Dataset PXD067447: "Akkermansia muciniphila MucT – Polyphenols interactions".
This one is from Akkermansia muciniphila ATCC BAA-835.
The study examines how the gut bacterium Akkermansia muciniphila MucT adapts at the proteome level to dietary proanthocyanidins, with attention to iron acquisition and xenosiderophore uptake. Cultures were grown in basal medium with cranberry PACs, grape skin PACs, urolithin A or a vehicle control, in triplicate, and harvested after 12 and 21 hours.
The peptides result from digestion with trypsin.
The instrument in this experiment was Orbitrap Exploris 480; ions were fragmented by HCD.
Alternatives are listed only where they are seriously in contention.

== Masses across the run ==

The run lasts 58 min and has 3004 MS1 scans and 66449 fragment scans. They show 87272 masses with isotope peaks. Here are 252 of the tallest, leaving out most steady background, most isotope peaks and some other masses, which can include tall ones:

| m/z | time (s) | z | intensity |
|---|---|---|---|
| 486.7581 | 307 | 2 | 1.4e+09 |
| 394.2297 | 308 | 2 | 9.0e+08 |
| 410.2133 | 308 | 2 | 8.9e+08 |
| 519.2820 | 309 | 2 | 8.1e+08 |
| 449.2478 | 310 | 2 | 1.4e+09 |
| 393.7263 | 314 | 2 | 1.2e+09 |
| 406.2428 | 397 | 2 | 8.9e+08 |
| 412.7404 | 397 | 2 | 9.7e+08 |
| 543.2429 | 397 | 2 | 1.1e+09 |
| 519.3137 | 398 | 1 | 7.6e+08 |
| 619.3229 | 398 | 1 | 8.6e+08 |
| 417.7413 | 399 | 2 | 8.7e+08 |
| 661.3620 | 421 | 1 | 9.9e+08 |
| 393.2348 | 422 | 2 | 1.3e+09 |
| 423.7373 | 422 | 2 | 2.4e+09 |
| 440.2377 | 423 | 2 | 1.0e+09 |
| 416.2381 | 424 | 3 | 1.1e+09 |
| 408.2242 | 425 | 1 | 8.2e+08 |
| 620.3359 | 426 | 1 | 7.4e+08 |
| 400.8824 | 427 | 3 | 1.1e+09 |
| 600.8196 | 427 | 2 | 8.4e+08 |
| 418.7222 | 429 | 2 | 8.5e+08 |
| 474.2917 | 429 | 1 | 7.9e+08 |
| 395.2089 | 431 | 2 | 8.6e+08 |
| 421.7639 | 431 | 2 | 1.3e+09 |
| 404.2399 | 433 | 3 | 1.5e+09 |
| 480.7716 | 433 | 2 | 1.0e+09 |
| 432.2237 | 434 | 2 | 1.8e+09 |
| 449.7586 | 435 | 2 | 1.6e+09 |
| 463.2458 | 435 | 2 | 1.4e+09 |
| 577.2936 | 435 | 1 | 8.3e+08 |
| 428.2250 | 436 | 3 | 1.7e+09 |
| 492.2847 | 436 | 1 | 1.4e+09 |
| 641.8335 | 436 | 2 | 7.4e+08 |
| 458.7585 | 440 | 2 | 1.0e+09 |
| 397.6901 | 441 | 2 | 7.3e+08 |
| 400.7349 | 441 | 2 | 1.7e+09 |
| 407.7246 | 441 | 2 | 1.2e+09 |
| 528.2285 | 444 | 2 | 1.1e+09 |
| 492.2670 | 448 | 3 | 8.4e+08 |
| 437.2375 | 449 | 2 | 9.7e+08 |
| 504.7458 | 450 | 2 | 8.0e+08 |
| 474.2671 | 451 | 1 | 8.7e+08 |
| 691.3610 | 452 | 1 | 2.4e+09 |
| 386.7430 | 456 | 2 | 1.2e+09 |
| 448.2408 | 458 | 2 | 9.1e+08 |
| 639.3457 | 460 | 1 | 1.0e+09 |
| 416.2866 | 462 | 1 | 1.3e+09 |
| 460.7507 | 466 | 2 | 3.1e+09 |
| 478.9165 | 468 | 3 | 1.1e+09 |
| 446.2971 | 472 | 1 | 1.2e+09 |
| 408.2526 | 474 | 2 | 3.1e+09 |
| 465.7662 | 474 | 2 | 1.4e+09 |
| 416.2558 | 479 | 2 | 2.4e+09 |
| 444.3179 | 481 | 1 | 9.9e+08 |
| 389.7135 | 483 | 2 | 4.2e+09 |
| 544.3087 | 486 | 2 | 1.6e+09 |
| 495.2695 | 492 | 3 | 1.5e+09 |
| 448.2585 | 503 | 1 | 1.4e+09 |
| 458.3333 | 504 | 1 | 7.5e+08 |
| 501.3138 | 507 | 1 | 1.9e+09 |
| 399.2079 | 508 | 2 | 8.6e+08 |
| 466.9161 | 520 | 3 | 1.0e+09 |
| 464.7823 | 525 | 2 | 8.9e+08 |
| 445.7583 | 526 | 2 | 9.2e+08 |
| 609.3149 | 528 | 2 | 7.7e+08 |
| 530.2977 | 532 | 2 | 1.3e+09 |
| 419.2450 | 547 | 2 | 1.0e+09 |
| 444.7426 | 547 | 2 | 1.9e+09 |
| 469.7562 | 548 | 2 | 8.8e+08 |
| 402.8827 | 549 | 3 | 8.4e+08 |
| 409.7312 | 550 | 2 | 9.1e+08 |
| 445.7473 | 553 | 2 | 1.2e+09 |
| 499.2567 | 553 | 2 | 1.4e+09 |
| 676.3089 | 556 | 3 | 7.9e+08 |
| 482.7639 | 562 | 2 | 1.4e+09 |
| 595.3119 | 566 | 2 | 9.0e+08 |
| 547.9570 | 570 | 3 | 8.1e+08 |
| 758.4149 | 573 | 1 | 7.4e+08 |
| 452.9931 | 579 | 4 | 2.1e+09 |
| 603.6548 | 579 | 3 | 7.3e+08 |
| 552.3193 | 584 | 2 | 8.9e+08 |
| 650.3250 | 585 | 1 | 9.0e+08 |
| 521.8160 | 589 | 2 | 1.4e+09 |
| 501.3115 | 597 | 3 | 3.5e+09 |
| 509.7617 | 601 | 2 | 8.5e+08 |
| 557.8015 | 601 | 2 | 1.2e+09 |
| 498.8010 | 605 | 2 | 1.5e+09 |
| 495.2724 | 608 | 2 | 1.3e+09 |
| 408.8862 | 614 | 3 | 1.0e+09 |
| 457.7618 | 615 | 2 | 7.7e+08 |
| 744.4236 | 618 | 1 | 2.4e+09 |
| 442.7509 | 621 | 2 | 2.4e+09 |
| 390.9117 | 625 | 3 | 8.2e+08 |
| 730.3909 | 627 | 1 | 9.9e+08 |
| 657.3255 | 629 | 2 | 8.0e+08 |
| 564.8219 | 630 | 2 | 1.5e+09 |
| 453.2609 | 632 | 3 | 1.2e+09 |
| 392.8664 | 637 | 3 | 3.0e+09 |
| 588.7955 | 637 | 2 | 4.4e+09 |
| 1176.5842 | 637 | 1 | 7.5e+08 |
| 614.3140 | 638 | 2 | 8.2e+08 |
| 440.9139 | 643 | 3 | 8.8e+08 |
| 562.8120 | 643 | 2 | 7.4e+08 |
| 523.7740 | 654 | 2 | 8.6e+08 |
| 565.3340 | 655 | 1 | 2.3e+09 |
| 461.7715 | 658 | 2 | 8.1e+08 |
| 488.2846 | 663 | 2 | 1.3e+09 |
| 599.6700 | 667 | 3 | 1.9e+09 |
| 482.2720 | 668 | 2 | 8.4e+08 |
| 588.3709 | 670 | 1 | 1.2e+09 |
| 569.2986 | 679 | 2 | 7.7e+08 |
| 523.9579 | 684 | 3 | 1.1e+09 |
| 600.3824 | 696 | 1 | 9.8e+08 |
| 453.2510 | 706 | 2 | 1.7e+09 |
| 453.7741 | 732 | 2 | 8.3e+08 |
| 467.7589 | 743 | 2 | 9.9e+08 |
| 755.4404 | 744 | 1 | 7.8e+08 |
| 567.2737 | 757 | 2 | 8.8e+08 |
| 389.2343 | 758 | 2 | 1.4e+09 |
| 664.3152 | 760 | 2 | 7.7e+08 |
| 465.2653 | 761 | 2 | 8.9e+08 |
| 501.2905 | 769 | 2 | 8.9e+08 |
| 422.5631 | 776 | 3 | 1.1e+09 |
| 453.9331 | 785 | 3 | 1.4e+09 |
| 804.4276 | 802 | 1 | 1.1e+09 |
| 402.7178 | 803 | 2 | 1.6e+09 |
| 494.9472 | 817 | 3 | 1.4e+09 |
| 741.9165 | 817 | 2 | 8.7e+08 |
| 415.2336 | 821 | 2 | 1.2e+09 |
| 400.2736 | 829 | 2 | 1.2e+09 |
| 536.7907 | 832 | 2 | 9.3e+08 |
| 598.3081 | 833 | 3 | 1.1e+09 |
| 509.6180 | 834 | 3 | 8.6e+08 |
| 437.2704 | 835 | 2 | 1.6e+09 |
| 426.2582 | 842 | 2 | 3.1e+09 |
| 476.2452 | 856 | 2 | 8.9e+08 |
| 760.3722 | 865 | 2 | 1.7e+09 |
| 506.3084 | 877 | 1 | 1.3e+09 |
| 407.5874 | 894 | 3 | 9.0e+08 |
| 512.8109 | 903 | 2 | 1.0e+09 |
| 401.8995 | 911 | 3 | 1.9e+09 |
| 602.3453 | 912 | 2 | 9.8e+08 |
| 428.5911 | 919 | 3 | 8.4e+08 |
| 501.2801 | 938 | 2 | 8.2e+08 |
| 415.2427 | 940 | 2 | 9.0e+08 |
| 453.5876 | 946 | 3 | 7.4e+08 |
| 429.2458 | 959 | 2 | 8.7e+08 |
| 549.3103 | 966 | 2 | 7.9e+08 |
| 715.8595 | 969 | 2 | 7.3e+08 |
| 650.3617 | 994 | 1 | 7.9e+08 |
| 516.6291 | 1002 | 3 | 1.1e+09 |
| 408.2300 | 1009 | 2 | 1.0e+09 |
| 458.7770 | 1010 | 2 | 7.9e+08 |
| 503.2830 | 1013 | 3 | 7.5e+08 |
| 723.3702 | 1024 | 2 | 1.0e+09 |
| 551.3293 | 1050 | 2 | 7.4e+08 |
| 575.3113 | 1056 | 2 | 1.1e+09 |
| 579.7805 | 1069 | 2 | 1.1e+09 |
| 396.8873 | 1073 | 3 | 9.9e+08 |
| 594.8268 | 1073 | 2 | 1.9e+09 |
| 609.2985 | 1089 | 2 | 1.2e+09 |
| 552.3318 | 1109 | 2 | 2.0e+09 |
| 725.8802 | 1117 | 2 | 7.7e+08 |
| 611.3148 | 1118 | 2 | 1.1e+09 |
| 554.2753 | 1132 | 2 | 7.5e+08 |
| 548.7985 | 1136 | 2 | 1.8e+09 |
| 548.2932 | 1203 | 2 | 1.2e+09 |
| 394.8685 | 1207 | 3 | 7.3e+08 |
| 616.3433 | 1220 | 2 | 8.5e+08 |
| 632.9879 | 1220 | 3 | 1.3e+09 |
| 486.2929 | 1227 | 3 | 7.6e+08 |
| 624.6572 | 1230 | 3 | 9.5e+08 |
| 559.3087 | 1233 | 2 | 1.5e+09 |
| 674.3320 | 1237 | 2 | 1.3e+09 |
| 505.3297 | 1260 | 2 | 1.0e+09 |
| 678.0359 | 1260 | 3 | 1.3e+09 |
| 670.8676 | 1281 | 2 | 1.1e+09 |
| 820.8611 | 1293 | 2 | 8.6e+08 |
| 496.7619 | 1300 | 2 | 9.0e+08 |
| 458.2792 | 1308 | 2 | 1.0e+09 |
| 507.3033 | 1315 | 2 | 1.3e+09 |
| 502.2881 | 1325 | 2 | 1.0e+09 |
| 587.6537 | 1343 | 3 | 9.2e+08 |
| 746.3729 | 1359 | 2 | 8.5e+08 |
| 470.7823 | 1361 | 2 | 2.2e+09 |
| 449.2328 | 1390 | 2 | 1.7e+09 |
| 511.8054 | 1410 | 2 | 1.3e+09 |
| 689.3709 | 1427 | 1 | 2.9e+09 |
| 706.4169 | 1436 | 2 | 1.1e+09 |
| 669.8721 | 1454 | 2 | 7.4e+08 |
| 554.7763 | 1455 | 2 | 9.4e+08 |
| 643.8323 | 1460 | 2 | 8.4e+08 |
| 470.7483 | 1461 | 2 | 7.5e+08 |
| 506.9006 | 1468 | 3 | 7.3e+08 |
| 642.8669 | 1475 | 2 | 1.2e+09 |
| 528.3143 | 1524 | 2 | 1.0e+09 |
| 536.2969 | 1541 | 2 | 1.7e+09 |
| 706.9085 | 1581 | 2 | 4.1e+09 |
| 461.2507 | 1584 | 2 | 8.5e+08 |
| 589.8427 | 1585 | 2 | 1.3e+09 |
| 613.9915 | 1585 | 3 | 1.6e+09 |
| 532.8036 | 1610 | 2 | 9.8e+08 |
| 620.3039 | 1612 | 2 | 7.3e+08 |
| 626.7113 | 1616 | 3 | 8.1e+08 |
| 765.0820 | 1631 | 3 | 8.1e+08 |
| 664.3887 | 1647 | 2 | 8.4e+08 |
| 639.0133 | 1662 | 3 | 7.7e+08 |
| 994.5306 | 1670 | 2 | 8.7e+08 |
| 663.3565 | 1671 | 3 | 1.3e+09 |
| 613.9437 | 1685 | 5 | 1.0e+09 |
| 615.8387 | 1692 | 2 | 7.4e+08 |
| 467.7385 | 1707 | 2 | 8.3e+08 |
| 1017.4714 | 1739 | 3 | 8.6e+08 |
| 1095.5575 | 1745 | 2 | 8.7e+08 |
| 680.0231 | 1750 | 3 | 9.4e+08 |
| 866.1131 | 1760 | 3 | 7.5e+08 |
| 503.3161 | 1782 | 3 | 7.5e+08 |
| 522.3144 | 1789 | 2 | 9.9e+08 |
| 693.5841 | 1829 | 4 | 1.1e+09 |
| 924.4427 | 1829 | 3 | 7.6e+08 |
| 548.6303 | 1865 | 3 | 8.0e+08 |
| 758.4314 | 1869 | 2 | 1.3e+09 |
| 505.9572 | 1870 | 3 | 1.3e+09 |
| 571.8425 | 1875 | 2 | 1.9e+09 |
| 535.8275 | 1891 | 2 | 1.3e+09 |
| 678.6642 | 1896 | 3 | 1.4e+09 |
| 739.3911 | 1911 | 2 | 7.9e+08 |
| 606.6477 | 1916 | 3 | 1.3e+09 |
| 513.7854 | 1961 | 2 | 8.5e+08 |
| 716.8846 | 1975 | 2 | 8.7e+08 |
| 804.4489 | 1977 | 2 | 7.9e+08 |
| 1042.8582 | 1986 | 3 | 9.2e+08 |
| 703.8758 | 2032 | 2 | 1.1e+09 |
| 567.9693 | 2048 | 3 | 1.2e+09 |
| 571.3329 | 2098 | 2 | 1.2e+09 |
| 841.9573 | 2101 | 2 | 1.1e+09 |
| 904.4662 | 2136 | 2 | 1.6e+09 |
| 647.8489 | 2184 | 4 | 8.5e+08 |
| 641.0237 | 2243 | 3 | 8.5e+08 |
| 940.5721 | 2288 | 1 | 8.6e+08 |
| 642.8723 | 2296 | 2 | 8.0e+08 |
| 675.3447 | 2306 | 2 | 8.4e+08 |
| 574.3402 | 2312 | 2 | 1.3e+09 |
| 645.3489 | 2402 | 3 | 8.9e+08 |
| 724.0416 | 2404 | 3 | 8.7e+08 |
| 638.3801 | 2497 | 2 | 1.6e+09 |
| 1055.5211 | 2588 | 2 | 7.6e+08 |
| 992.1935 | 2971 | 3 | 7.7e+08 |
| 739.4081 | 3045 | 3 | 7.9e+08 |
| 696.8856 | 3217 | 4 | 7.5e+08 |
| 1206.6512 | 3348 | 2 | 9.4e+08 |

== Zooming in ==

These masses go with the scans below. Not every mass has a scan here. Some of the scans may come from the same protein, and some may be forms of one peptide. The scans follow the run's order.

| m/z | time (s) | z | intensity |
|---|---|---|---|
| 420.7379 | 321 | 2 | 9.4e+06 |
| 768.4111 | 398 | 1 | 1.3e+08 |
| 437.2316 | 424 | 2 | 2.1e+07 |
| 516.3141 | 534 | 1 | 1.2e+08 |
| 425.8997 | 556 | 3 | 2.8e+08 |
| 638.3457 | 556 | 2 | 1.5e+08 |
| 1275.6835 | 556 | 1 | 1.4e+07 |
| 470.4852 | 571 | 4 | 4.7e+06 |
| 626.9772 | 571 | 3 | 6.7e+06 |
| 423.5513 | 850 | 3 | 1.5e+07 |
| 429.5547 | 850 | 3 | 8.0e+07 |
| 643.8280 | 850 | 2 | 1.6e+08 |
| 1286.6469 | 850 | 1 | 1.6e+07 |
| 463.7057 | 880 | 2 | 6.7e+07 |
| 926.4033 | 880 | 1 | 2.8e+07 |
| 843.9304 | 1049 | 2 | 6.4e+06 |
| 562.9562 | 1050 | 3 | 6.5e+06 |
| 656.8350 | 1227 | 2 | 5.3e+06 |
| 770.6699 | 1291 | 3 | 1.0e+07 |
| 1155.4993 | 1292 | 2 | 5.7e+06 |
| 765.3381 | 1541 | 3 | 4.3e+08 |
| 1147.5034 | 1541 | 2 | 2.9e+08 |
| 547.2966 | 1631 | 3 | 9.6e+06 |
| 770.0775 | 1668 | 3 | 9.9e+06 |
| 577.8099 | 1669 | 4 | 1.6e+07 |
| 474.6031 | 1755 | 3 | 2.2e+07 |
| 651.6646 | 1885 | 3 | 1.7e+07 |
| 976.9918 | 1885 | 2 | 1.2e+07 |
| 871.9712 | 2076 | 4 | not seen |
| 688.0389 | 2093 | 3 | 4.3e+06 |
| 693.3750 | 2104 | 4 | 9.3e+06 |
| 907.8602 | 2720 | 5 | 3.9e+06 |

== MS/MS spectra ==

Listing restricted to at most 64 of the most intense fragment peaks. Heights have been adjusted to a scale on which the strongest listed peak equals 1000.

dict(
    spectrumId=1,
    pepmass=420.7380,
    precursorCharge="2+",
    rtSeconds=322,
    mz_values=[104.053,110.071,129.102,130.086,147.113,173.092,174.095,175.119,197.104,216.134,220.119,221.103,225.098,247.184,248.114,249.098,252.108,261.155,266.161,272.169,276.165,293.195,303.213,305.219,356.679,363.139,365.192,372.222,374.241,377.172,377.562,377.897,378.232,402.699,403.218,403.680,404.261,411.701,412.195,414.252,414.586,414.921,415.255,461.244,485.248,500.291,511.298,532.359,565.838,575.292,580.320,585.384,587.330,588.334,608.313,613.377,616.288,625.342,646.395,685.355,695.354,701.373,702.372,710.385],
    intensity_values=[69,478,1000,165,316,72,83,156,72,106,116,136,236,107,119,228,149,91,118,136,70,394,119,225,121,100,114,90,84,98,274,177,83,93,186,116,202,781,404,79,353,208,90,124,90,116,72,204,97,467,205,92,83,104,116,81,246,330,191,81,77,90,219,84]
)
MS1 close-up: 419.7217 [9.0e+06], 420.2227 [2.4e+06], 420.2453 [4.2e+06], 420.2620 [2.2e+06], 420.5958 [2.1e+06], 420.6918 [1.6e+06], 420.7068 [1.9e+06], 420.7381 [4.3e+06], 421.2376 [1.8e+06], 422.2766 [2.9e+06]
Peptide: SKNHLNK 0.99
Source protein: Metallophosphoesterase (Amuc_0922, B2UQL9)
Identified fragments: y1 (147.113) | y2 (261.155) | y3 (374.241) | y4 (511.298) | y5 (625.342) | b2 (216.134) | b5 (580.320) | y1-H2O (129.102) | y1-NH3 (130.086) | y5-NH3 (608.313) | Imm-H (110.071)

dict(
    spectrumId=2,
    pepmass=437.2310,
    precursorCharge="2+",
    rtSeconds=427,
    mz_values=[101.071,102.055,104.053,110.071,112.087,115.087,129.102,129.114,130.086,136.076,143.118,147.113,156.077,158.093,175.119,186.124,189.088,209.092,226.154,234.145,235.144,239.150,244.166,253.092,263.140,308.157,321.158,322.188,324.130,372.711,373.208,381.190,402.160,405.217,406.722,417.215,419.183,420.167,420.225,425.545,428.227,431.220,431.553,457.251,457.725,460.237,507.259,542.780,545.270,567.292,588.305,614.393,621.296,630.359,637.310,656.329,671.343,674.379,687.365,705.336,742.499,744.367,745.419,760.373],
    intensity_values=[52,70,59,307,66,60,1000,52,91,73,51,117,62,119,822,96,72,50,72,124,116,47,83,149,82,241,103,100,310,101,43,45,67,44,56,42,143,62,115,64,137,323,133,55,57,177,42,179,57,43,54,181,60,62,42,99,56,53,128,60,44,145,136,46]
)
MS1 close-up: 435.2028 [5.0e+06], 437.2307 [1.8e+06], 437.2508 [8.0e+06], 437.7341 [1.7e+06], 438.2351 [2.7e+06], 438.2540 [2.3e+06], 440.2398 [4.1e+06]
Peptide: ISQGAGNAR 0.25; something unlisted 0.75
Identified fragments: y1 (175.119) | y4 (417.215) | y6 (545.270) | y8 (760.373) | y1-NH3 (158.093) | parent-H2O²⁺ (428.227) | Imm-Q (101.071) | Imm-R-NH3 (112.087) | Imm-R (129.114)

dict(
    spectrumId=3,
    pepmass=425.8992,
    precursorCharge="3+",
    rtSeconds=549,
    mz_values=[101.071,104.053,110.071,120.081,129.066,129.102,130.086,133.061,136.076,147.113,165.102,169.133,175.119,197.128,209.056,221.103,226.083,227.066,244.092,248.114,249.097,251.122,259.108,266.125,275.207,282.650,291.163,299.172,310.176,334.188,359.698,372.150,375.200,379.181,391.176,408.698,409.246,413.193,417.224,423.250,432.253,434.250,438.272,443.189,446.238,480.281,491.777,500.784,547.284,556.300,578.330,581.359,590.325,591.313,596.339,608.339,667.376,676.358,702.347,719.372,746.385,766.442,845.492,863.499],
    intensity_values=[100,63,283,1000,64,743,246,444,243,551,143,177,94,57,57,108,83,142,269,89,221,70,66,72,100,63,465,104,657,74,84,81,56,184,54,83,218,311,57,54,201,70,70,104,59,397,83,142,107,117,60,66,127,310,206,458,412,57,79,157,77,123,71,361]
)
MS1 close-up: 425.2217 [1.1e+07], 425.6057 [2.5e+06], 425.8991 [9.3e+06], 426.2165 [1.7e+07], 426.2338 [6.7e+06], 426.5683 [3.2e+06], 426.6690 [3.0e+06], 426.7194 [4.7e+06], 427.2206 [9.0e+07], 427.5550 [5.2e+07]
Peptide: FQHPVAGTYKK 0.99
Source protein: GGGtGRT protein (Amuc_1903, B2UNK1)
Identified fragments: y1 (147.113) | y2 (275.207) | y3 (438.272) | y5 (596.339) | y6 (667.376) | y6²⁺ (334.188) | y7 (766.442) | y8 (863.499) | y8²⁺ (432.253) | y9²⁺ (500.784) | b3 (413.193) | y1-H2O (129.102) | y1-NH3 (130.086) | y5-H2O (578.330) | y8-H2O (845.492) | y8-H2O²⁺ (423.250) | y9-H2O²⁺ (491.777) | y10-NH3²⁺ (556.300) | b2-NH3 (259.108) | internal AG (129.066) | internal PV-CO (169.133) | internal PV (197.128) | internal QH (266.125) | Imm-Q (101.071) | Imm-H (110.071) | Imm-F (120.081) | Imm-Y (136.076)
Likely also present: DQQAVYK, 2+, precursor 426.22. Ions: b2 (244.092) | y2 (310.176) | b3 (372.150) | y3 (409.246) | b4 (443.189) | y4 (480.281) | y5 (608.339)

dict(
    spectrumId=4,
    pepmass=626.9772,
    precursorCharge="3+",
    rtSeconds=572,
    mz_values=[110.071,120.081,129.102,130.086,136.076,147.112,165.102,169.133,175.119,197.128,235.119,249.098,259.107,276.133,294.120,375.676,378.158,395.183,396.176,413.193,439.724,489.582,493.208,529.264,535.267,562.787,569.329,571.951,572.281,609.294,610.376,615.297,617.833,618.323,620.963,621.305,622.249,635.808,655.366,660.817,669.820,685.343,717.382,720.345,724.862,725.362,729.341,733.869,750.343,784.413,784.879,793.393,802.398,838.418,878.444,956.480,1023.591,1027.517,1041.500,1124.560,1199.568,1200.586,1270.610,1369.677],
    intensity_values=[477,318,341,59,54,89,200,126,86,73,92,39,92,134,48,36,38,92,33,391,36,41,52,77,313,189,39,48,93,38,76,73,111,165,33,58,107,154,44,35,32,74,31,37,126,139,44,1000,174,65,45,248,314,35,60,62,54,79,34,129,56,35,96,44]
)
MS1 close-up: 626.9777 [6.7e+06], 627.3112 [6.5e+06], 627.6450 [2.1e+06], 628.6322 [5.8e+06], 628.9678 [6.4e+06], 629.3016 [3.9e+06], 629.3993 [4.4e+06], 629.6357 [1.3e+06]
Relative to scan 3, the neutral mass is about 603.23 Da heavier. The peaks in common include scan 3's b3 and y1. Moved by the same mass, divided by the ion's charge: scan 3's y2 to 878.444 (y7 here), y3 to 1041.500 (y8 here), y5 to 1199.568 (y10 here), y6 to 1270.610 (y11 here), y6²⁺ to 635.808 (y11²⁺ here).
Peptide: FQHPVAGTYKKECNEK 0.99
Source protein: GGGtGRT protein (Amuc_1903, B2UNK1)
Identified fragments: y1 (147.112) | y4 (493.208) | y5 (622.249) | y6 (750.343) | y6²⁺ (375.676) | y7 (878.444) | y7²⁺ (439.724) | y8 (1041.500) | y10 (1199.568) | y11 (1270.610) | y11²⁺ (635.808) | y12 (1369.677) | y12²⁺ (685.343) | y13²⁺ (733.869) | y13³⁺ (489.582) | y14³⁺ (535.267) | b2 (276.133) | b3 (413.193) | b8 (838.418) | y1-H2O (129.102) | y1-NH3 (130.086) | y13-H2O²⁺ (724.862) | y13-NH3²⁺ (725.362) | b2-NH3 (259.107) | b3-H2O (395.183) | b7-NH3 (720.345) | parent-NH3³⁺ (621.305) | internal PV-CO (169.133) | internal PV (197.128) | internal HP (235.119) | Imm-H (110.071) | Imm-F (120.081) | Imm-Y (136.076)

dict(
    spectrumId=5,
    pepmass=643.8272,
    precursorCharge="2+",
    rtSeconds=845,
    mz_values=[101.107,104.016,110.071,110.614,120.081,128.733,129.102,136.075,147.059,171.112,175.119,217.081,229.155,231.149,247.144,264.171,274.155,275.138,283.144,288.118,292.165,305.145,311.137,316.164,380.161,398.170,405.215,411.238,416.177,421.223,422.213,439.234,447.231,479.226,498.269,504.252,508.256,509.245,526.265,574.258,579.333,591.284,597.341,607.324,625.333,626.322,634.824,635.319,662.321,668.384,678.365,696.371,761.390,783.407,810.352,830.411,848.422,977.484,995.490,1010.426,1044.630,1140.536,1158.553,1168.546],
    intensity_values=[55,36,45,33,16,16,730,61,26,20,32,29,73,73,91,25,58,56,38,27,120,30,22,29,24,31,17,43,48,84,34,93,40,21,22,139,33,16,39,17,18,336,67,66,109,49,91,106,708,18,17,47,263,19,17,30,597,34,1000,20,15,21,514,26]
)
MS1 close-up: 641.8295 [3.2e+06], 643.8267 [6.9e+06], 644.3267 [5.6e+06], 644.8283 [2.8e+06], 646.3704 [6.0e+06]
Peptide: KYFSVASGGGTGR 0.99
Source protein: GGGtGRT protein (Amuc_1903, B2UNK1)
Identified fragments: y1 (175.119) | y5 (447.231) | y6 (504.252) | y7 (591.284) | y8 (662.321) | y9 (761.390) | y10 (848.422) | y11 (995.490) | y12 (1158.553) | b2 (292.165) | b3 (439.234) | b4 (526.265) | b5 (625.333) | b6 (696.371) | b7 (783.407) | y3-NH3 (316.164) | y7-NH3 (574.258) | y10-H2O (830.411) | y11-H2O (977.484) | y12-H2O (1140.536) | b2-H2O (274.155) | b2-NH3 (275.138) | b3-H2O (421.223) | b4-H2O (508.256) | b5-H2O (607.324) | b6-H2O (678.365) | a1 (101.107) | a2 (264.171) | a3 (411.238) | a4 (498.269) | a5 (597.341) | parent-H2O²⁺ (634.824) | parent-NH3²⁺ (635.319) | internal VA (171.112) | internal YF-CO (283.144) | internal YF (311.137) | internal YFS-H2O (380.161) | internal YFS (398.170) | internal FSVA (405.215) | Imm-F (120.081) | Imm-Y (136.075)

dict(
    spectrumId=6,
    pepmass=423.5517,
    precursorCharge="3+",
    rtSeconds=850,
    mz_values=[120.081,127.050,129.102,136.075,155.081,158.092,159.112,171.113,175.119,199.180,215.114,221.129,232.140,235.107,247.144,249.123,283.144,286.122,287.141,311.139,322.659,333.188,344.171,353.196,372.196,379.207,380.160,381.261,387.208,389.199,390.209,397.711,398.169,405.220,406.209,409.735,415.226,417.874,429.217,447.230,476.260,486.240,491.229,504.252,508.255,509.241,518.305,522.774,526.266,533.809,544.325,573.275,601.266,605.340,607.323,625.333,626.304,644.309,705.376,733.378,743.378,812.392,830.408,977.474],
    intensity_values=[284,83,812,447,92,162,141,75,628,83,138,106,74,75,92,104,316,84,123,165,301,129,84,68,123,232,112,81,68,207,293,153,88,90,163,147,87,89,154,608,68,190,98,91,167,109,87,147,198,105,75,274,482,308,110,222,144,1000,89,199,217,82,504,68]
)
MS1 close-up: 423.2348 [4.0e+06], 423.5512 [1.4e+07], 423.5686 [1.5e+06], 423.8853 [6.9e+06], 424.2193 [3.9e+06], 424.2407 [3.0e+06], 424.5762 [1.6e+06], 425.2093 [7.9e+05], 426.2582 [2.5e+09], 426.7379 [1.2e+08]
Peptide: no peptide assigned

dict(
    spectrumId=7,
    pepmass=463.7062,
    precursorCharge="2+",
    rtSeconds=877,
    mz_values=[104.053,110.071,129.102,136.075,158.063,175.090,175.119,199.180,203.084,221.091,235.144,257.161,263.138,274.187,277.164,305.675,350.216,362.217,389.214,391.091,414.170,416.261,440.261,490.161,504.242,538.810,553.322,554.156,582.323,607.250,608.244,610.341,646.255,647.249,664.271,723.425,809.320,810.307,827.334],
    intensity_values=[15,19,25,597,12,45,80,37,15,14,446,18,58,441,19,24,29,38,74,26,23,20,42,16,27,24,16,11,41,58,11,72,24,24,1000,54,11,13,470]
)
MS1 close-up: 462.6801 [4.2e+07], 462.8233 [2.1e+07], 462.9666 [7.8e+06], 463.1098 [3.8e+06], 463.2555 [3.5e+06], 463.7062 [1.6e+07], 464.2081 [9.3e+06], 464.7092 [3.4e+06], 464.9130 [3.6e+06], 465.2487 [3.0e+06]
Peptide: VYGCDDVR 0.99
Source protein: GGGtGRT protein (Amuc_1903, B2UNK1)
Identified fragments: y1 (175.119) | y2 (274.187) | y3 (389.214) | y4 (504.242) | y5 (607.250) | y6 (664.271) | y7 (827.334) | y7²⁺ (414.170) | b2 (263.138) | y2-NH3 (257.161) | y6-H2O (646.255) | y6-NH3 (647.249) | y7-H2O (809.320) | y7-NH3 (810.307) | a2 (235.144) | internal YG (221.091) | internal GCDD (391.091) | Imm-Y (136.075)

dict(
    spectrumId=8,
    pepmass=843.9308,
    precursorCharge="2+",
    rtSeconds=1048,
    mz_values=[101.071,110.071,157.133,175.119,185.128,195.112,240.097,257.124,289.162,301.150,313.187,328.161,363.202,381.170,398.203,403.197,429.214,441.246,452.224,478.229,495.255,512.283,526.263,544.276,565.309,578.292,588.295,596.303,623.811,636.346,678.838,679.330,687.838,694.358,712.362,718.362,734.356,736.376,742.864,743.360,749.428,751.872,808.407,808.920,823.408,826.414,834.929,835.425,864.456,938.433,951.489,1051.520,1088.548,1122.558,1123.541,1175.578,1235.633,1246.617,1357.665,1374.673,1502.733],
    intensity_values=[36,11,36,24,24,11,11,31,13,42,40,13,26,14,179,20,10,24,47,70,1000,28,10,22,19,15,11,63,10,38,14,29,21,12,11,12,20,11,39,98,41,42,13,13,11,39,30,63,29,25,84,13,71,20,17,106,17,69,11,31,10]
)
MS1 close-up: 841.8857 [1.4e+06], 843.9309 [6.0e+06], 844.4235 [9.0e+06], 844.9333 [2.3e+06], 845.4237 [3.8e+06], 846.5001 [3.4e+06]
Peptide: AIQQASHSDIAIYNR 0.99
Source protein: Metallophosphoesterase (Amuc_0922, B2UQL9)
Identified fragments: y1 (175.119) | y2 (289.162) | y3 (452.224) | y4 (565.309) | y5 (636.346) | y6 (749.428) | y7 (864.456) | y8 (951.489) | y9 (1088.548) | y10 (1175.578) | y10²⁺ (588.295) | y11 (1246.617) | y11²⁺ (623.811) | y12 (1374.673) | y12²⁺ (687.838) | y13 (1502.733) | y13²⁺ (751.872) | y14²⁺ (808.407) | b2 (185.128) | b3 (313.187) | b4 (441.246) | b5 (512.283) | b7 (736.376) | b8 (823.408) | b9 (938.433) | b10 (1051.520) | b10²⁺ (526.263) | b11 (1122.558) | b12 (1235.633) | y12-H2O²⁺ (678.838) | y12-NH3²⁺ (679.330) | y13-H2O²⁺ (742.864) | y13-NH3²⁺ (743.360) | b5-NH3 (495.255) | b7-H2O (718.362) | b8-H2O²⁺ (403.197) | a2 (157.133) | parent-H2O²⁺ (834.929) | parent-NH3²⁺ (835.425) | internal QQ (257.124) | internal QQA (328.161) | Imm-Q (101.071) | Imm-H (110.071)

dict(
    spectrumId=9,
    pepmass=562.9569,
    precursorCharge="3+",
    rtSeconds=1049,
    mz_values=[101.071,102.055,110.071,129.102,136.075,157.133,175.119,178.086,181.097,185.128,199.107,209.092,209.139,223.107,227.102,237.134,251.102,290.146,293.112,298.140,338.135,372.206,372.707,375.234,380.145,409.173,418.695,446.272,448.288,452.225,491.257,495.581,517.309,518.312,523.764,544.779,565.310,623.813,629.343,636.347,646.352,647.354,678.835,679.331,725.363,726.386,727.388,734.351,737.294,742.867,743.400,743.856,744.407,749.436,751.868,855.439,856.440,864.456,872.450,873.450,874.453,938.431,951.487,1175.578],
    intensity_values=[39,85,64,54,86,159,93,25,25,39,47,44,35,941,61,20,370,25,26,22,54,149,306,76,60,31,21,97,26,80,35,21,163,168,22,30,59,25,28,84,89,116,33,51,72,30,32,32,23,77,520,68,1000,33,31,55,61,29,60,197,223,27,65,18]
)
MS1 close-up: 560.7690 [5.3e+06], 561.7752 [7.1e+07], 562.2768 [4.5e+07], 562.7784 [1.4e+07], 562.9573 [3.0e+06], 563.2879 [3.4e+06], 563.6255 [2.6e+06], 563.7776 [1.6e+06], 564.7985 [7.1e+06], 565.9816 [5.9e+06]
The same neutral mass as scan 8, at another charge and at about the same time. Shared peaks include scan 8's y4, y5, y6, y7, y8, y10, y11²⁺ and y13²⁺.
Peptide: AIQQASHSDIAIYNR 0.99
Source protein: Metallophosphoesterase (Amuc_0922, B2UQL9)
Identified fragments: y1 (175.119) | y3 (452.225) | y4 (565.310) | y5 (636.347) | y6 (749.436) | y7 (864.456) | y8 (951.487) | y9²⁺ (544.779) | y10 (1175.578) | y11²⁺ (623.813) | y13²⁺ (751.868) | b2 (185.128) | b9 (938.431) | y12-H2O²⁺ (678.835) | y12-NH3²⁺ (679.331) | y13-H2O²⁺ (742.867) | a2 (157.133) | Imm-Q (101.071) | Imm-H (110.071) | Imm-Y (136.075)
Likely also present: SYEPEAASLR, 2+, precursor 561.78. Ions: b2 (251.102) | y3 (375.234) | b3 (380.145) | y4 (446.272) | y5 (517.309) | y6 (646.352) | y7 (743.400) | y8 (872.450)

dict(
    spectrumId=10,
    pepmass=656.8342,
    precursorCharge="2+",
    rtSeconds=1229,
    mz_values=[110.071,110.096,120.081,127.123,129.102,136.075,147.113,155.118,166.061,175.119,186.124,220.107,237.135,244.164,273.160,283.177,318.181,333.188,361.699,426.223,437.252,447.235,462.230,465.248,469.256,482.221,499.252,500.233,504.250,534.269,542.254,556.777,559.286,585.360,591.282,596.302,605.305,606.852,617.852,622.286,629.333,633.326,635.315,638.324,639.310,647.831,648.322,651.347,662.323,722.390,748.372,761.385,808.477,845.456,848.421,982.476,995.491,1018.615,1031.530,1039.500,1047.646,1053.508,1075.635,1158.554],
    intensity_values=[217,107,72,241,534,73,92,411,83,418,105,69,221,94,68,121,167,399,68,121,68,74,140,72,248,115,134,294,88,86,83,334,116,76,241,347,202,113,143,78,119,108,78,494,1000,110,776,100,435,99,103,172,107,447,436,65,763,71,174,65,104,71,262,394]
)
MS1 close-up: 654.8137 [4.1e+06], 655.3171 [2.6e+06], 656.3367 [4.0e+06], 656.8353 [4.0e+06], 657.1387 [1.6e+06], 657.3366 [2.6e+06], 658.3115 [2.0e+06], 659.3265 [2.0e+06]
Relative to scan 5, this peptide measures about 26.01 Da heavier. Shared peaks include that scan's y5, y6, y7, y8, y9, y10, y11 and y12. Moved by the same mass: that scan's b2 to 318.181, b3 to 465.248, b5 to 651.347, b6 to 722.390.
Peptide: [Delta:H(2)C(2)]-KYFSVASGGGTGR 0.90
Source protein: GGGtGRT protein (Amuc_1903, B2UNK1)
Identified fragments: y1 (175.119) | y3 (333.188) | y5 (447.235) | y6 (504.250) | y7 (591.282) | y8 (662.323) | y9 (761.385) | y10 (848.421) | y11 (995.491) | y12 (1158.554) | b1 (155.118) | b2 (318.181) | b3 (465.248) | b5 (651.347) | b6 (722.390) | b6²⁺ (361.699) | b9²⁺ (462.230) | b4-H2O (534.269) | a1 (127.123) | a3 (437.252) | parent-H2O²⁺ (647.831) | parent-NH3²⁺ (648.322) | Imm-F (120.081) | Imm-Y (136.075)

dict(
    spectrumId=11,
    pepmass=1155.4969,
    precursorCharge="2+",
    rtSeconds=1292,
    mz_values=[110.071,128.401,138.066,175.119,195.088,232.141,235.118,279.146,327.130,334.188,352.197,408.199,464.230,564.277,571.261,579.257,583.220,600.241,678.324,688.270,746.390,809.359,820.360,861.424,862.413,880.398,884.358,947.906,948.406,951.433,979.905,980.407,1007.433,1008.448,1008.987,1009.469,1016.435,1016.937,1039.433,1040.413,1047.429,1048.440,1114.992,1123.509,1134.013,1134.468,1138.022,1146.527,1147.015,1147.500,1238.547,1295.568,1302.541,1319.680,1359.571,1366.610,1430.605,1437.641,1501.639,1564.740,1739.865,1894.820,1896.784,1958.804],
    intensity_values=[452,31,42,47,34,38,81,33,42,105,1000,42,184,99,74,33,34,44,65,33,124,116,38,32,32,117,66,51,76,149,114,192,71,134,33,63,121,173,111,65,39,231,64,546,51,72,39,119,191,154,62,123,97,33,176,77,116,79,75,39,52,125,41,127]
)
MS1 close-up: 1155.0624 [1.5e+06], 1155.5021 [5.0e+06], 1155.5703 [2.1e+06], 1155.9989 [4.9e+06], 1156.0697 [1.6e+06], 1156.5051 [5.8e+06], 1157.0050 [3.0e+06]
Peptide: TLHPDNMAAGPASYGM[Oxidation]TDTMGR 0.99
Source protein: GGGtGRT protein (Amuc_1903, B2UNK1)
Identified fragments: y1 (175.119) | y2 (232.141) | y4 (464.230) | y5 (579.257) | y8 (884.358) | y9 (1047.429) | y10 (1134.468) | y12 (1302.541) | y13 (1359.571) | y14 (1430.605) | y15 (1501.639) | y19 (1958.804) | y19²⁺ (979.905) | y20²⁺ (1048.440) | b3 (352.197) | b5 (564.277) | b6 (678.324) | b7 (809.359) | b8 (880.398) | b9 (951.433) | b10 (1008.448) | y8-CH4SO (820.360) | y12-CH4SO (1238.547) | y13-CH4SO (1295.568) | y14-CH4SO (1366.610) | y15-CH4SO (1437.641) | y19-CH4SO²⁺ (947.906) | y20-CH4SO²⁺ (1016.435) | y20-H2O²⁺ (1039.433) | b3-H2O (334.188) | parent-CH4SO²⁺ (1123.509) | internal HP (235.118) | internal PDN (327.130) | internal PDNMAA (600.241) | Imm-H (110.071) | y19-CH4SO²⁺+i (948.406) | y19²⁺+i (980.407) | y20-CH4SO²⁺+i (1016.937)

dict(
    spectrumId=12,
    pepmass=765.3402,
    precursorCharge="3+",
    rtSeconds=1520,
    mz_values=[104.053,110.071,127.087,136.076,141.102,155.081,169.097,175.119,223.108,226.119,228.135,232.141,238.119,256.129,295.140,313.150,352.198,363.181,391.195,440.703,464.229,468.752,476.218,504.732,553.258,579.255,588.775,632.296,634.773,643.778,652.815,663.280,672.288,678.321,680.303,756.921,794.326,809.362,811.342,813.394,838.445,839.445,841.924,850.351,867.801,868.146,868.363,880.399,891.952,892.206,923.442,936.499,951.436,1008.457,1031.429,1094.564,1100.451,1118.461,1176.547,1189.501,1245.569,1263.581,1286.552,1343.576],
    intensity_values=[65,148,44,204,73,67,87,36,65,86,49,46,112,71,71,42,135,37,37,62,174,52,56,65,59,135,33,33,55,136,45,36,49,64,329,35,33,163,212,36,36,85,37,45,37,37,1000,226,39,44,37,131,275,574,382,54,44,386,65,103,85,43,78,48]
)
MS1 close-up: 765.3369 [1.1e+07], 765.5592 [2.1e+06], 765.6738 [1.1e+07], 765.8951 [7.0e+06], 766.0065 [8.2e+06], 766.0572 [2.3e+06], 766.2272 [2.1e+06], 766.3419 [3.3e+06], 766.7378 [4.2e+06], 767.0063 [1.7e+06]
Against scan 11, the neutral mass is about 15.98 Da lighter. Shared peaks include that scan's b7, b8, b9, b10, y1, y2, y4 and y5. Moved by the same mass: scan 11's y8 to 868.363, y9 to 1031.429, y12 to 1286.552, y13 to 1343.576.
Peptide: TLHPDNMAAGPASYGMTDTMGR 0.99
Source protein: GGGtGRT protein (Amuc_1903, B2UNK1)
Identified fragments: y1 (175.119) | y2 (232.141) | y3 (363.181) | y4 (464.229) | y5 (579.255) | y6 (680.303) | y7 (811.342) | y8 (868.363) | y9 (1031.429) | y10 (1118.461) | y11 (1189.501) | y12 (1286.552) | y12²⁺ (643.778) | y13 (1343.576) | y13²⁺ (672.288) | b3 (352.198) | b6 (678.321) | b7 (809.362) | b8 (880.399) | b8²⁺ (440.703) | b9 (951.436) | b9²⁺ (476.218) | b10 (1008.457) | b10²⁺ (504.732) | b11²⁺ (553.258) | b12 (1176.547) | b12²⁺ (588.775) | b13 (1263.581) | b13²⁺ (632.296) | y6-NH3 (663.280) | y8-H2O (850.351) | y10-H2O (1100.451) | y12-H2O²⁺ (634.773) | b13-H2O (1245.569) | a9 (923.442) | internal GP-CO (127.087) | internal PA-CO (141.102) | internal GP (155.081) | internal PA (169.097) | internal AGP (226.119) | internal PAS-H2O (238.119) | internal PAS (256.129) | internal GPAS (313.150) | Imm-M (104.053) | Imm-H (110.071) | Imm-Y (136.076)

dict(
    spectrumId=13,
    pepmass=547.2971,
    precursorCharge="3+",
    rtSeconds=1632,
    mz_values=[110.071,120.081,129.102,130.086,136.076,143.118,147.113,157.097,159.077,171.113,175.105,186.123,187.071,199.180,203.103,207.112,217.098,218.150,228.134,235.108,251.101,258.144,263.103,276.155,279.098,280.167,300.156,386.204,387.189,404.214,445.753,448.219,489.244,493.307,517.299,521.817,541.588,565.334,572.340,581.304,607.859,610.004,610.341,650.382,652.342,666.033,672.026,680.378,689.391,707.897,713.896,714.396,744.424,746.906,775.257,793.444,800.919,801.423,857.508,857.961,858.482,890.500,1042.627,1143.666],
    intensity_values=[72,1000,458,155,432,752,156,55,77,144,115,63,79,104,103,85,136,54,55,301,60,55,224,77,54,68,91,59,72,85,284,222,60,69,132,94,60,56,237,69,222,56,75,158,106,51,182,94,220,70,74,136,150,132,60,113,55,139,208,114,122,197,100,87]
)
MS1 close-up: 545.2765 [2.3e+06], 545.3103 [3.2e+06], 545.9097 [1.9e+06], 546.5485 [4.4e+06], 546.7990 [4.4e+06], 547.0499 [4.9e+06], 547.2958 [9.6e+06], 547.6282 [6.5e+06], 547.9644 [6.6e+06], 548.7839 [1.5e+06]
Peptide: FDYATGKLNIIQEK 0.99
Source protein: GGGtGRT protein (Amuc_1903, B2UNK1)
Identified fragments: y1 (147.113) | y2 (276.155) | y3 (404.214) | y4 (517.299) | y6 (744.424) | y7 (857.508) | y8²⁺ (493.307) | y9 (1042.627) | y9²⁺ (521.817) | y10 (1143.666) | y10²⁺ (572.340) | y11²⁺ (607.859) | y12²⁺ (689.391) | y13²⁺ (746.906) | b2 (263.103) | y1-H2O (129.102) | y1-NH3 (130.086) | y2-H2O (258.144) | y3-H2O (386.204) | y3-NH3 (387.189) | a2 (235.108) | internal TG (159.077) | internal GK (186.123) | internal LN (228.134) | internal DY-CO (251.101) | internal DY (279.098) | Imm-F (120.081) | Imm-Y (136.076)

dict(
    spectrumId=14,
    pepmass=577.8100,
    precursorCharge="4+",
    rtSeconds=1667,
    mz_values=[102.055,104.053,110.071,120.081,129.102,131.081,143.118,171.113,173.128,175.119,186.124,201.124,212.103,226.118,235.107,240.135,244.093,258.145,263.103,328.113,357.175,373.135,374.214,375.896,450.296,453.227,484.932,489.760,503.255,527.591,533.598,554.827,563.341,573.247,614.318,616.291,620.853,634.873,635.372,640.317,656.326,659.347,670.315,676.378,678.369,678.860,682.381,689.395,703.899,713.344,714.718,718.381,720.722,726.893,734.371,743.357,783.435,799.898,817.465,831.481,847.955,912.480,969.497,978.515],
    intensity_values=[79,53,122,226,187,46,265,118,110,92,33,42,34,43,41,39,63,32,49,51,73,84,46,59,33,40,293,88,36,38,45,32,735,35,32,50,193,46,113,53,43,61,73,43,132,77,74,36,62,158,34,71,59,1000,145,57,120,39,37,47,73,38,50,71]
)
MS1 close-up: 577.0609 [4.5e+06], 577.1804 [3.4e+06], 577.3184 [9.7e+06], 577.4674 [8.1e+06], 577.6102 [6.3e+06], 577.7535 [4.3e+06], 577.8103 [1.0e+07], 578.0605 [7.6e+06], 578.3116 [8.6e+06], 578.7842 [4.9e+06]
Peptide: AVSLNEEIPDDPEVKEIVRR 0.99
Source protein: Metallophosphoesterase (Amuc_0922, B2UQL9)
Identified fragments: y1 (175.119) | y7²⁺ (450.296) | y9²⁺ (563.341) | y9³⁺ (375.896) | y10²⁺ (620.853) | y11²⁺ (678.369) | y12²⁺ (726.893) | y12³⁺ (484.932) | y13²⁺ (783.435) | y14²⁺ (847.955) | y15²⁺ (912.480) | y16²⁺ (969.497) | b2 (171.113) | b3 (258.145) | b6 (614.318) | b7 (743.357) | y9-NH3²⁺ (554.827) | y12-NH3²⁺ (718.381) | b3-H2O (240.135) | a2 (143.118) | internal SL-CO (173.128) | internal SL (201.124) | internal NE (244.093) | internal PDD (328.113) | internal LNE (357.175) | internal NEE (373.135) | Imm-E (102.055)

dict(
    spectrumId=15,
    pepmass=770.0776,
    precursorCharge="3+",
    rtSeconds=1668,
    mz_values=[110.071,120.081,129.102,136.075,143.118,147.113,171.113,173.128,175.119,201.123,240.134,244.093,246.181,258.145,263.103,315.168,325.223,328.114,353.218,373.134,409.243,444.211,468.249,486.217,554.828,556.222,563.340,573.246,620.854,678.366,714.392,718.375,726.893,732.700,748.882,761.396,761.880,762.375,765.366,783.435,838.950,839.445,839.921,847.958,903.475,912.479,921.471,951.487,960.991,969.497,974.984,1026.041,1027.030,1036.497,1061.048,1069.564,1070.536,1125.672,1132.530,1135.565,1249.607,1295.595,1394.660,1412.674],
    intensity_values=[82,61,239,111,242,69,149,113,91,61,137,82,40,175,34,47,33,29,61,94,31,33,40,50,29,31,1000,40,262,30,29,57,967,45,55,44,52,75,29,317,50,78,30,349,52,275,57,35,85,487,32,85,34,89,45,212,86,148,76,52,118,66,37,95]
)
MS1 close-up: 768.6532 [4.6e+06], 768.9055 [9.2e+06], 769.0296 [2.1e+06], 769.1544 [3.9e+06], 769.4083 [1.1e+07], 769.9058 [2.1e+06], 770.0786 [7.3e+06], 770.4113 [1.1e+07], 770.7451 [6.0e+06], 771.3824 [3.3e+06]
The same neutral mass as scan 14, in a different charge state and at about the same time. Recurring here: that scan's y9²⁺, y10²⁺, y11²⁺, y12²⁺, y13²⁺, y14²⁺, y15²⁺ and y16²⁺.
Peptide: AVSLNEEIPDDPEVKEIVRR 0.99
Source protein: Metallophosphoesterase (Amuc_0922, B2UQL9)
Identified fragments: y1 (175.119) | y9 (1125.672) | y9²⁺ (563.340) | y10²⁺ (620.854) | y11²⁺ (678.366) | y12²⁺ (726.893) | y13²⁺ (783.435) | y14²⁺ (847.958) | y15²⁺ (912.479) | y16²⁺ (969.497) | y17²⁺ (1026.041) | y18²⁺ (1069.564) | b2 (171.113) | b3 (258.145) | y9-NH3²⁺ (554.828) | y12-NH3²⁺ (718.375) | y14-H2O²⁺ (838.950) | y14-NH3²⁺ (839.445) | y15-H2O²⁺ (903.475) | y16-NH3²⁺ (960.991) | y18-NH3²⁺ (1061.048) | b3-H2O (240.134) | b4-H2O (353.218) | b5-NH3 (468.249) | a2 (143.118) | internal SL-CO (173.128) | internal SL (201.123) | internal NE (244.093) | internal SLN (315.168) | internal PDD (328.114) | internal NEE (373.134) | internal SLNE (444.211) | internal LNEE (486.217)
Likely also present: KYNVDTFTYYVK, 2+, precursor 770.89. Ions: y1 (147.113) | y2 (246.181) | y3 (409.243) | y7 (921.471) | y8 (1036.497) | b9 (1132.530) | y9 (1135.565) | y10 (1249.607) | b10 (1295.595) | b11 (1394.660) | y11 (1412.674)

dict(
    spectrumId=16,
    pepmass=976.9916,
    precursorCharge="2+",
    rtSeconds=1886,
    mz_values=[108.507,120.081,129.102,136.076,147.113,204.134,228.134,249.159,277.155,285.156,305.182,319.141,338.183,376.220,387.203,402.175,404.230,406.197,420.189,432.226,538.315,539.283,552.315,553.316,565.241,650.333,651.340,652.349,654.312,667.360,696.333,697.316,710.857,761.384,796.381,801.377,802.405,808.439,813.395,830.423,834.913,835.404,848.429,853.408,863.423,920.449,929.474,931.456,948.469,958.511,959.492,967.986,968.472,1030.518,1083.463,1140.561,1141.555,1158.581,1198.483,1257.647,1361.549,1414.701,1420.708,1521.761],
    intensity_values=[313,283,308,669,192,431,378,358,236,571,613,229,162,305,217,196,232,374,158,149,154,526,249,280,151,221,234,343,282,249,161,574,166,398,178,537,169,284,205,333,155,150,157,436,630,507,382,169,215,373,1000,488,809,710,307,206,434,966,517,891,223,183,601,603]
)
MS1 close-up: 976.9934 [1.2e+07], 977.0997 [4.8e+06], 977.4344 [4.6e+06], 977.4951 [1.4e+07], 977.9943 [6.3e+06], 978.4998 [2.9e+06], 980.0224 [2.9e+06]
Peptide: INGFTYVQTKFDYATGK 0.99
Source protein: GGGtGRT protein (Amuc_1903, B2UNK1)
Identified fragments: y1 (147.113) | y2 (204.134) | y3 (305.182) | y4 (376.220) | y5 (539.283) | y6 (654.312) | y7 (801.377) | y8 (929.474) | y9 (1030.518) | y10 (1158.581) | y11 (1257.647) | y12 (1420.708) | y12²⁺ (710.857) | y13 (1521.761) | y13²⁺ (761.384) | y14²⁺ (834.913) | y15²⁺ (863.423) | y16²⁺ (920.449) | b2 (228.134) | b3 (285.156) | b4 (432.226) | b6 (696.333) | b11²⁺ (650.333) | b12 (1414.701) | y1-H2O (129.102) | y10-H2O (1140.561) | y10-NH3 (1141.555) | a4 (404.230) | parent-H2O²⁺ (967.986) | parent-NH3²⁺ (968.472) | internal NGF (319.141) | internal NGFT (420.189) | Imm-F (120.081) | Imm-Y (136.076)

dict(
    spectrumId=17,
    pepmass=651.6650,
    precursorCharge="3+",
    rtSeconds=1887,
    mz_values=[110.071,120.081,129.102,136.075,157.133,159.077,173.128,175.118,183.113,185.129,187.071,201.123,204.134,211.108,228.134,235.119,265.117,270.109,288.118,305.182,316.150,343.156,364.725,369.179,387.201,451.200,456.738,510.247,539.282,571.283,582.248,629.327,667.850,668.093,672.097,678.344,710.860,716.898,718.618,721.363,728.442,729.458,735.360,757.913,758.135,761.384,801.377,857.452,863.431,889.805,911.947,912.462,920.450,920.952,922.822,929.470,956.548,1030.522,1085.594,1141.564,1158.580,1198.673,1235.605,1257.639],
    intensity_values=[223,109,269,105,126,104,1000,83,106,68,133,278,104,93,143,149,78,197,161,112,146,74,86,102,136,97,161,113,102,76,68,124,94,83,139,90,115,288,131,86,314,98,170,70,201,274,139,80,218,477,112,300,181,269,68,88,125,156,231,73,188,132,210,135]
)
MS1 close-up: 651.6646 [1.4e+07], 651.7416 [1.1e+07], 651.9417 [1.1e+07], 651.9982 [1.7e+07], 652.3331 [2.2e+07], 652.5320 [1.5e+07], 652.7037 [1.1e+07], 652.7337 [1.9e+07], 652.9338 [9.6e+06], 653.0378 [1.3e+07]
The same neutral mass as scan 16, at another charge and at about the same time. Shared peaks include that scan's y8, y9, y10, y11, y12²⁺, y13²⁺, y15²⁺ and y16²⁺.
Peptide: INGFTYVQTKFDYATGK 0.99
Source protein: GGGtGRT protein (Amuc_1903, B2UNK1)
Identified fragments: y2 (204.134) | y3 (305.182) | y5 (539.282) | y7 (801.377) | y8 (929.470) | y9 (1030.522) | y10 (1158.580) | y11 (1257.639) | y11²⁺ (629.327) | y12²⁺ (710.860) | y13²⁺ (761.384) | y15²⁺ (863.431) | y16²⁺ (920.450) | b2 (228.134) | y1-H2O (129.102) | y10-NH3²⁺ (571.283) | b2-NH3 (211.108) | Imm-F (120.081) | Imm-Y (136.075) | y16²⁺+i (920.952)
Likely also present: SLDATVPYYRDALGLGEPHIEEVPTQKVR, 5+, precursor 651.54. Ions: y1 (175.118) | b2 (201.123) | b3 (316.150) | y6 (728.442) | y8 (956.548) | y9 (1085.594) | y10 (1198.673)

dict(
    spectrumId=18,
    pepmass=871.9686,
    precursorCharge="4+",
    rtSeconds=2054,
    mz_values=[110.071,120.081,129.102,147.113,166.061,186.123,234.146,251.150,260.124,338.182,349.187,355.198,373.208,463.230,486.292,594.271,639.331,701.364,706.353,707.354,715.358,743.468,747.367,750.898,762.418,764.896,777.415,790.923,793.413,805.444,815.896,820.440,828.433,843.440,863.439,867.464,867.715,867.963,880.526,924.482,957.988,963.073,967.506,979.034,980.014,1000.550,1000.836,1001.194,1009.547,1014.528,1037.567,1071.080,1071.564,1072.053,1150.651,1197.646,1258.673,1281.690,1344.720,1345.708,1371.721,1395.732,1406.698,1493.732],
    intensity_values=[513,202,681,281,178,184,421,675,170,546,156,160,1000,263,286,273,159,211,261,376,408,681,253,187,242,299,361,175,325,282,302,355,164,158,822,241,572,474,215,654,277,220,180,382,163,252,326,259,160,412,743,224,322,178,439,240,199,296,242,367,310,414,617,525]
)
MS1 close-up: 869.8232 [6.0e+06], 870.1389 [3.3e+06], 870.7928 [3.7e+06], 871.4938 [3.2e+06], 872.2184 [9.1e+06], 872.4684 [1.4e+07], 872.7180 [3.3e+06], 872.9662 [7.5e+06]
Peptide: TGTLLSHTGHSLSHVGVTEIIFSTEHPVSILSK 0.90
Source protein: Metallophosphoesterase (Amuc_0922, B2UQL9)
Identified fragments: y1 (147.113) | y2 (234.146) | y7 (743.468) | y8 (880.526) | y11 (1197.646) | y12 (1344.720) | y18²⁺ (979.034) | b3 (260.124) | b4 (373.208) | b5 (486.292) | b14²⁺ (715.358) | b15²⁺ (764.896) | b16²⁺ (793.413) | b19²⁺ (957.988) | b20²⁺ (1014.528) | b21²⁺ (1071.080) | y1-H2O (129.102) | b4-H2O (355.198) | b14-H2O²⁺ (706.353) | parent-H2O⁴⁺ (867.464) | parent-NH3⁴⁺ (867.715) | internal EHPV (463.230) | Imm-H (110.071) | Imm-F (120.081) | parent-NH3⁴⁺+i (867.963)
Likely also present: IHSPNENFPVDLFSK, 2+, precursor 872.44. Ions: b2 (251.150) | b3 (338.182) | y7 (805.444) | y12 (1406.698) | y13 (1493.732)

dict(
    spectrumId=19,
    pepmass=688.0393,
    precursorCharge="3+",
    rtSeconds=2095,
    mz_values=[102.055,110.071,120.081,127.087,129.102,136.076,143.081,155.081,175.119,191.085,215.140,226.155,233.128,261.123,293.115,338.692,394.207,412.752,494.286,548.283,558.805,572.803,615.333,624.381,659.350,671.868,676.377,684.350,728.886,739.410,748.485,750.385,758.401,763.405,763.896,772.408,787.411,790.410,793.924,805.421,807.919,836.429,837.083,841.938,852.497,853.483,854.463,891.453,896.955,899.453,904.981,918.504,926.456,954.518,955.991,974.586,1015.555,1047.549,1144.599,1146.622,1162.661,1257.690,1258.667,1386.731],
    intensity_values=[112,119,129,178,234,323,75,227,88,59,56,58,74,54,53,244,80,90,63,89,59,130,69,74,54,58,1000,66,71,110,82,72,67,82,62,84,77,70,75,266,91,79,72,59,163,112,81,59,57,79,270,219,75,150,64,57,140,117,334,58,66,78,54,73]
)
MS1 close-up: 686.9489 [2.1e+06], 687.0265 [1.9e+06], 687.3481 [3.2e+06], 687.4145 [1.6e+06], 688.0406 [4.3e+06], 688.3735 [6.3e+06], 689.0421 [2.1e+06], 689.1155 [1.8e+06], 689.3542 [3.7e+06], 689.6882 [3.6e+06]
Peptide: GPVTIRDIYELEPFREK 0.99
Source protein: Metallophosphoesterase (Amuc_0922, B2UQL9)
Identified fragments: y5 (676.377) | y5²⁺ (338.692) | y6 (805.421) | y7 (918.504) | y8 (1047.549) | y13²⁺ (854.463) | y14²⁺ (904.981) | y15²⁺ (954.518) | b2 (155.081) | b6 (624.381) | b7 (739.410) | b8 (852.497) | b9 (1015.555) | b10 (1144.599) | b10²⁺ (572.803) | b11 (1257.690) | b12 (1386.731) | y1-H2O (129.102) | y5-NH3 (659.350) | y6-H2O (787.411) | y6-H2O²⁺ (394.207) | a2 (127.087) | a3 (226.155) | internal TI (215.140) | internal YE (293.115) | internal RDIY (548.283) | Imm-E (102.055) | Imm-F (120.081) | Imm-Y (136.076)

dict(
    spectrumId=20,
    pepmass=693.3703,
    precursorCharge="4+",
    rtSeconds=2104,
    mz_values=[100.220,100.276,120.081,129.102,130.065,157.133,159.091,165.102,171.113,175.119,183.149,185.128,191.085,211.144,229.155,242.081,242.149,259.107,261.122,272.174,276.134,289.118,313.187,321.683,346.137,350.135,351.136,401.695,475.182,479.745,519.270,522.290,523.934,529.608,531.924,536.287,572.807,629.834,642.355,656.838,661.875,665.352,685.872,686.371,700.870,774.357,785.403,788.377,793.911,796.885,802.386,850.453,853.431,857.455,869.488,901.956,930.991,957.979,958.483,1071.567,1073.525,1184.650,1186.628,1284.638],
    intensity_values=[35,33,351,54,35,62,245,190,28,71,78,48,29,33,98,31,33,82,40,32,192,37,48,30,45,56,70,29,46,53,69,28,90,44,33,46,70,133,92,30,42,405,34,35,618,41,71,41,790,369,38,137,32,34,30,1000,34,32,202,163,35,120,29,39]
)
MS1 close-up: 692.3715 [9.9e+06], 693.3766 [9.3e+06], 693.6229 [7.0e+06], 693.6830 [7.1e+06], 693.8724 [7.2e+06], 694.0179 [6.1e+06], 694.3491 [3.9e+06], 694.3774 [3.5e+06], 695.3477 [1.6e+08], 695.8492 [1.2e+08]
Peptide: ALSQKDLSDLLWAANGINRQESGKR 0.90
Source protein: Nitroreductase (Amuc_0248, B2UME2)
Identified fragments: y1 (175.119) | y10²⁺ (572.807) | y11²⁺ (629.834) | y12²⁺ (665.352) | y13²⁺ (700.870) | y14²⁺ (793.911) | y14³⁺ (529.608) | y15²⁺ (850.453) | b2 (185.128) | b9 (958.483) | b9²⁺ (479.745) | b10 (1071.567) | b10²⁺ (536.287) | b11 (1184.650) | b12²⁺ (685.872) | y12-NH3²⁺ (656.838) | y14-NH3²⁺ (785.403) | a2 (157.133) | internal GI (171.113) | Imm-W (159.091) | b12²⁺+i (686.371)

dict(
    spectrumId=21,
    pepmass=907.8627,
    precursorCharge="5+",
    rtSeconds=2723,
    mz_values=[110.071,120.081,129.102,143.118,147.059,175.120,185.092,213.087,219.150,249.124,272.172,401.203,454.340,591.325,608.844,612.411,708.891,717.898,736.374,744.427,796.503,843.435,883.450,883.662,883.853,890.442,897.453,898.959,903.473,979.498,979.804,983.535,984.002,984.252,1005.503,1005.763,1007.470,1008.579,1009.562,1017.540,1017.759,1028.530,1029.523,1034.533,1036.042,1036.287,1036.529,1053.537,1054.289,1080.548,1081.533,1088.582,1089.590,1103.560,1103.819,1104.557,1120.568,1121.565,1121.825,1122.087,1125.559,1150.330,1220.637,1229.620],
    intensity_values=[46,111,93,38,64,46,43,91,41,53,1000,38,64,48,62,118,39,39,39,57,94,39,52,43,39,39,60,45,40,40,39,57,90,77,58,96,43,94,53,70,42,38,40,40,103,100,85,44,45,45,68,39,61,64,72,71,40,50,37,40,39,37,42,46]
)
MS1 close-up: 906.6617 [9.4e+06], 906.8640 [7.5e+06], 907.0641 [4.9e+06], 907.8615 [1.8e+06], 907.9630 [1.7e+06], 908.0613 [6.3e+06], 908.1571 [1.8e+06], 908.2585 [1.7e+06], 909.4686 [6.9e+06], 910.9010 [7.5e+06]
Peptide: none found

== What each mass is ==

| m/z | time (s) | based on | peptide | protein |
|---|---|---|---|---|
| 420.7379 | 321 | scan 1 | SKNHLNK | Metallophosphoesterase (B2UQL9) |
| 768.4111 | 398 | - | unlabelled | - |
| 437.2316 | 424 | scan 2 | ISQGAGNAR (only a guess) | - |
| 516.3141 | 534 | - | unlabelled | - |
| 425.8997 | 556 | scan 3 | FQHPVAGTYKK | GGGtGRT protein (B2UNK1) |
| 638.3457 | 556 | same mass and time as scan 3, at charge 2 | FQHPVAGTYKK | GGGtGRT protein (B2UNK1) |
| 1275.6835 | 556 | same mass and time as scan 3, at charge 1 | FQHPVAGTYKK | GGGtGRT protein (B2UNK1) |
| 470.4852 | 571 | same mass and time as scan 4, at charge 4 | FQHPVAGTYKKECNEK | GGGtGRT protein (B2UNK1) |
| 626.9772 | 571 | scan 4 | FQHPVAGTYKKECNEK | GGGtGRT protein (B2UNK1) |
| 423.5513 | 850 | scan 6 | unlabelled | - |
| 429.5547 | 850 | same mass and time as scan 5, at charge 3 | KYFSVASGGGTGR | GGGtGRT protein (B2UNK1) |
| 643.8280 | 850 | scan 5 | KYFSVASGGGTGR | GGGtGRT protein (B2UNK1) |
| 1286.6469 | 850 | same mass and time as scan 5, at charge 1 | KYFSVASGGGTGR | GGGtGRT protein (B2UNK1) |
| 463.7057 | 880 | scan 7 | VYGCDDVR | GGGtGRT protein (B2UNK1) |
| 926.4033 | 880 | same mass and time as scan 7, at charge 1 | VYGCDDVR | GGGtGRT protein (B2UNK1) |
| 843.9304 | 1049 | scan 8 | AIQQASHSDIAIYNR | Metallophosphoesterase (B2UQL9) |
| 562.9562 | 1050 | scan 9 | AIQQASHSDIAIYNR | Metallophosphoesterase (B2UQL9) |
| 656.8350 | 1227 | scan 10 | [Delta:H(2)C(2)]-KYFSVASGGGTGR | GGGtGRT protein (B2UNK1) |
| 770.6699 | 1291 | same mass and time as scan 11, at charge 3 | TLHPDNMAAGPASYGM[Oxidation]TDTMGR | GGGtGRT protein (B2UNK1) |
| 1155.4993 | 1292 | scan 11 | TLHPDNMAAGPASYGM[Oxidation]TDTMGR | GGGtGRT protein (B2UNK1) |
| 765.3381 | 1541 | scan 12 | TLHPDNMAAGPASYGMTDTMGR | GGGtGRT protein (B2UNK1) |
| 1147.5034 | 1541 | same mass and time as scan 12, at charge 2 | TLHPDNMAAGPASYGMTDTMGR | GGGtGRT protein (B2UNK1) |
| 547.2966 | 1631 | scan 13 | FDYATGKLNIIQEK | GGGtGRT protein (B2UNK1) |
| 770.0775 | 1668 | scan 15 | AVSLNEEIPDDPEVKEIVRR | Metallophosphoesterase (B2UQL9) |
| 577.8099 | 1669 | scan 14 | AVSLNEEIPDDPEVKEIVRR | Metallophosphoesterase (B2UQL9) |
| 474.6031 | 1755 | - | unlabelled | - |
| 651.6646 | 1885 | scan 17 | INGFTYVQTKFDYATGK | GGGtGRT protein (B2UNK1) |
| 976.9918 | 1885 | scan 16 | INGFTYVQTKFDYATGK | GGGtGRT protein (B2UNK1) |
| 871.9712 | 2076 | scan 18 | TGTLLSHTGHSLSHVGVTEIIFSTEHPVSILSK | Metallophosphoesterase (B2UQL9) |
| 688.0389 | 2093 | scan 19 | GPVTIRDIYELEPFREK | Metallophosphoesterase (B2UQL9) |
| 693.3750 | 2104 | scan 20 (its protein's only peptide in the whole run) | ALSQKDLSDLLWAANGINRQESGKR | Nitroreductase (B2UME2) (rests on one peptide) |
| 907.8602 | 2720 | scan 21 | unlabelled | - |

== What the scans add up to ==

- Scans 1, 8, 9, 14, 15, 18 and 19: 5 peptides of Metallophosphoesterase (Amuc_0922, B2UQL9). These scans cover residues 240-272, 276-295, 325-339 and 344-367 of its 485 residues.
- Scans 3, 4, 5, 7, 10, 11, 12, 13, 16 and 17: 7 peptides of GGGtGRT protein (Amuc_1903, B2UNK1). These scans cover residues 167-190, 202-209, 234-249 and 252-286 of its 335 residues.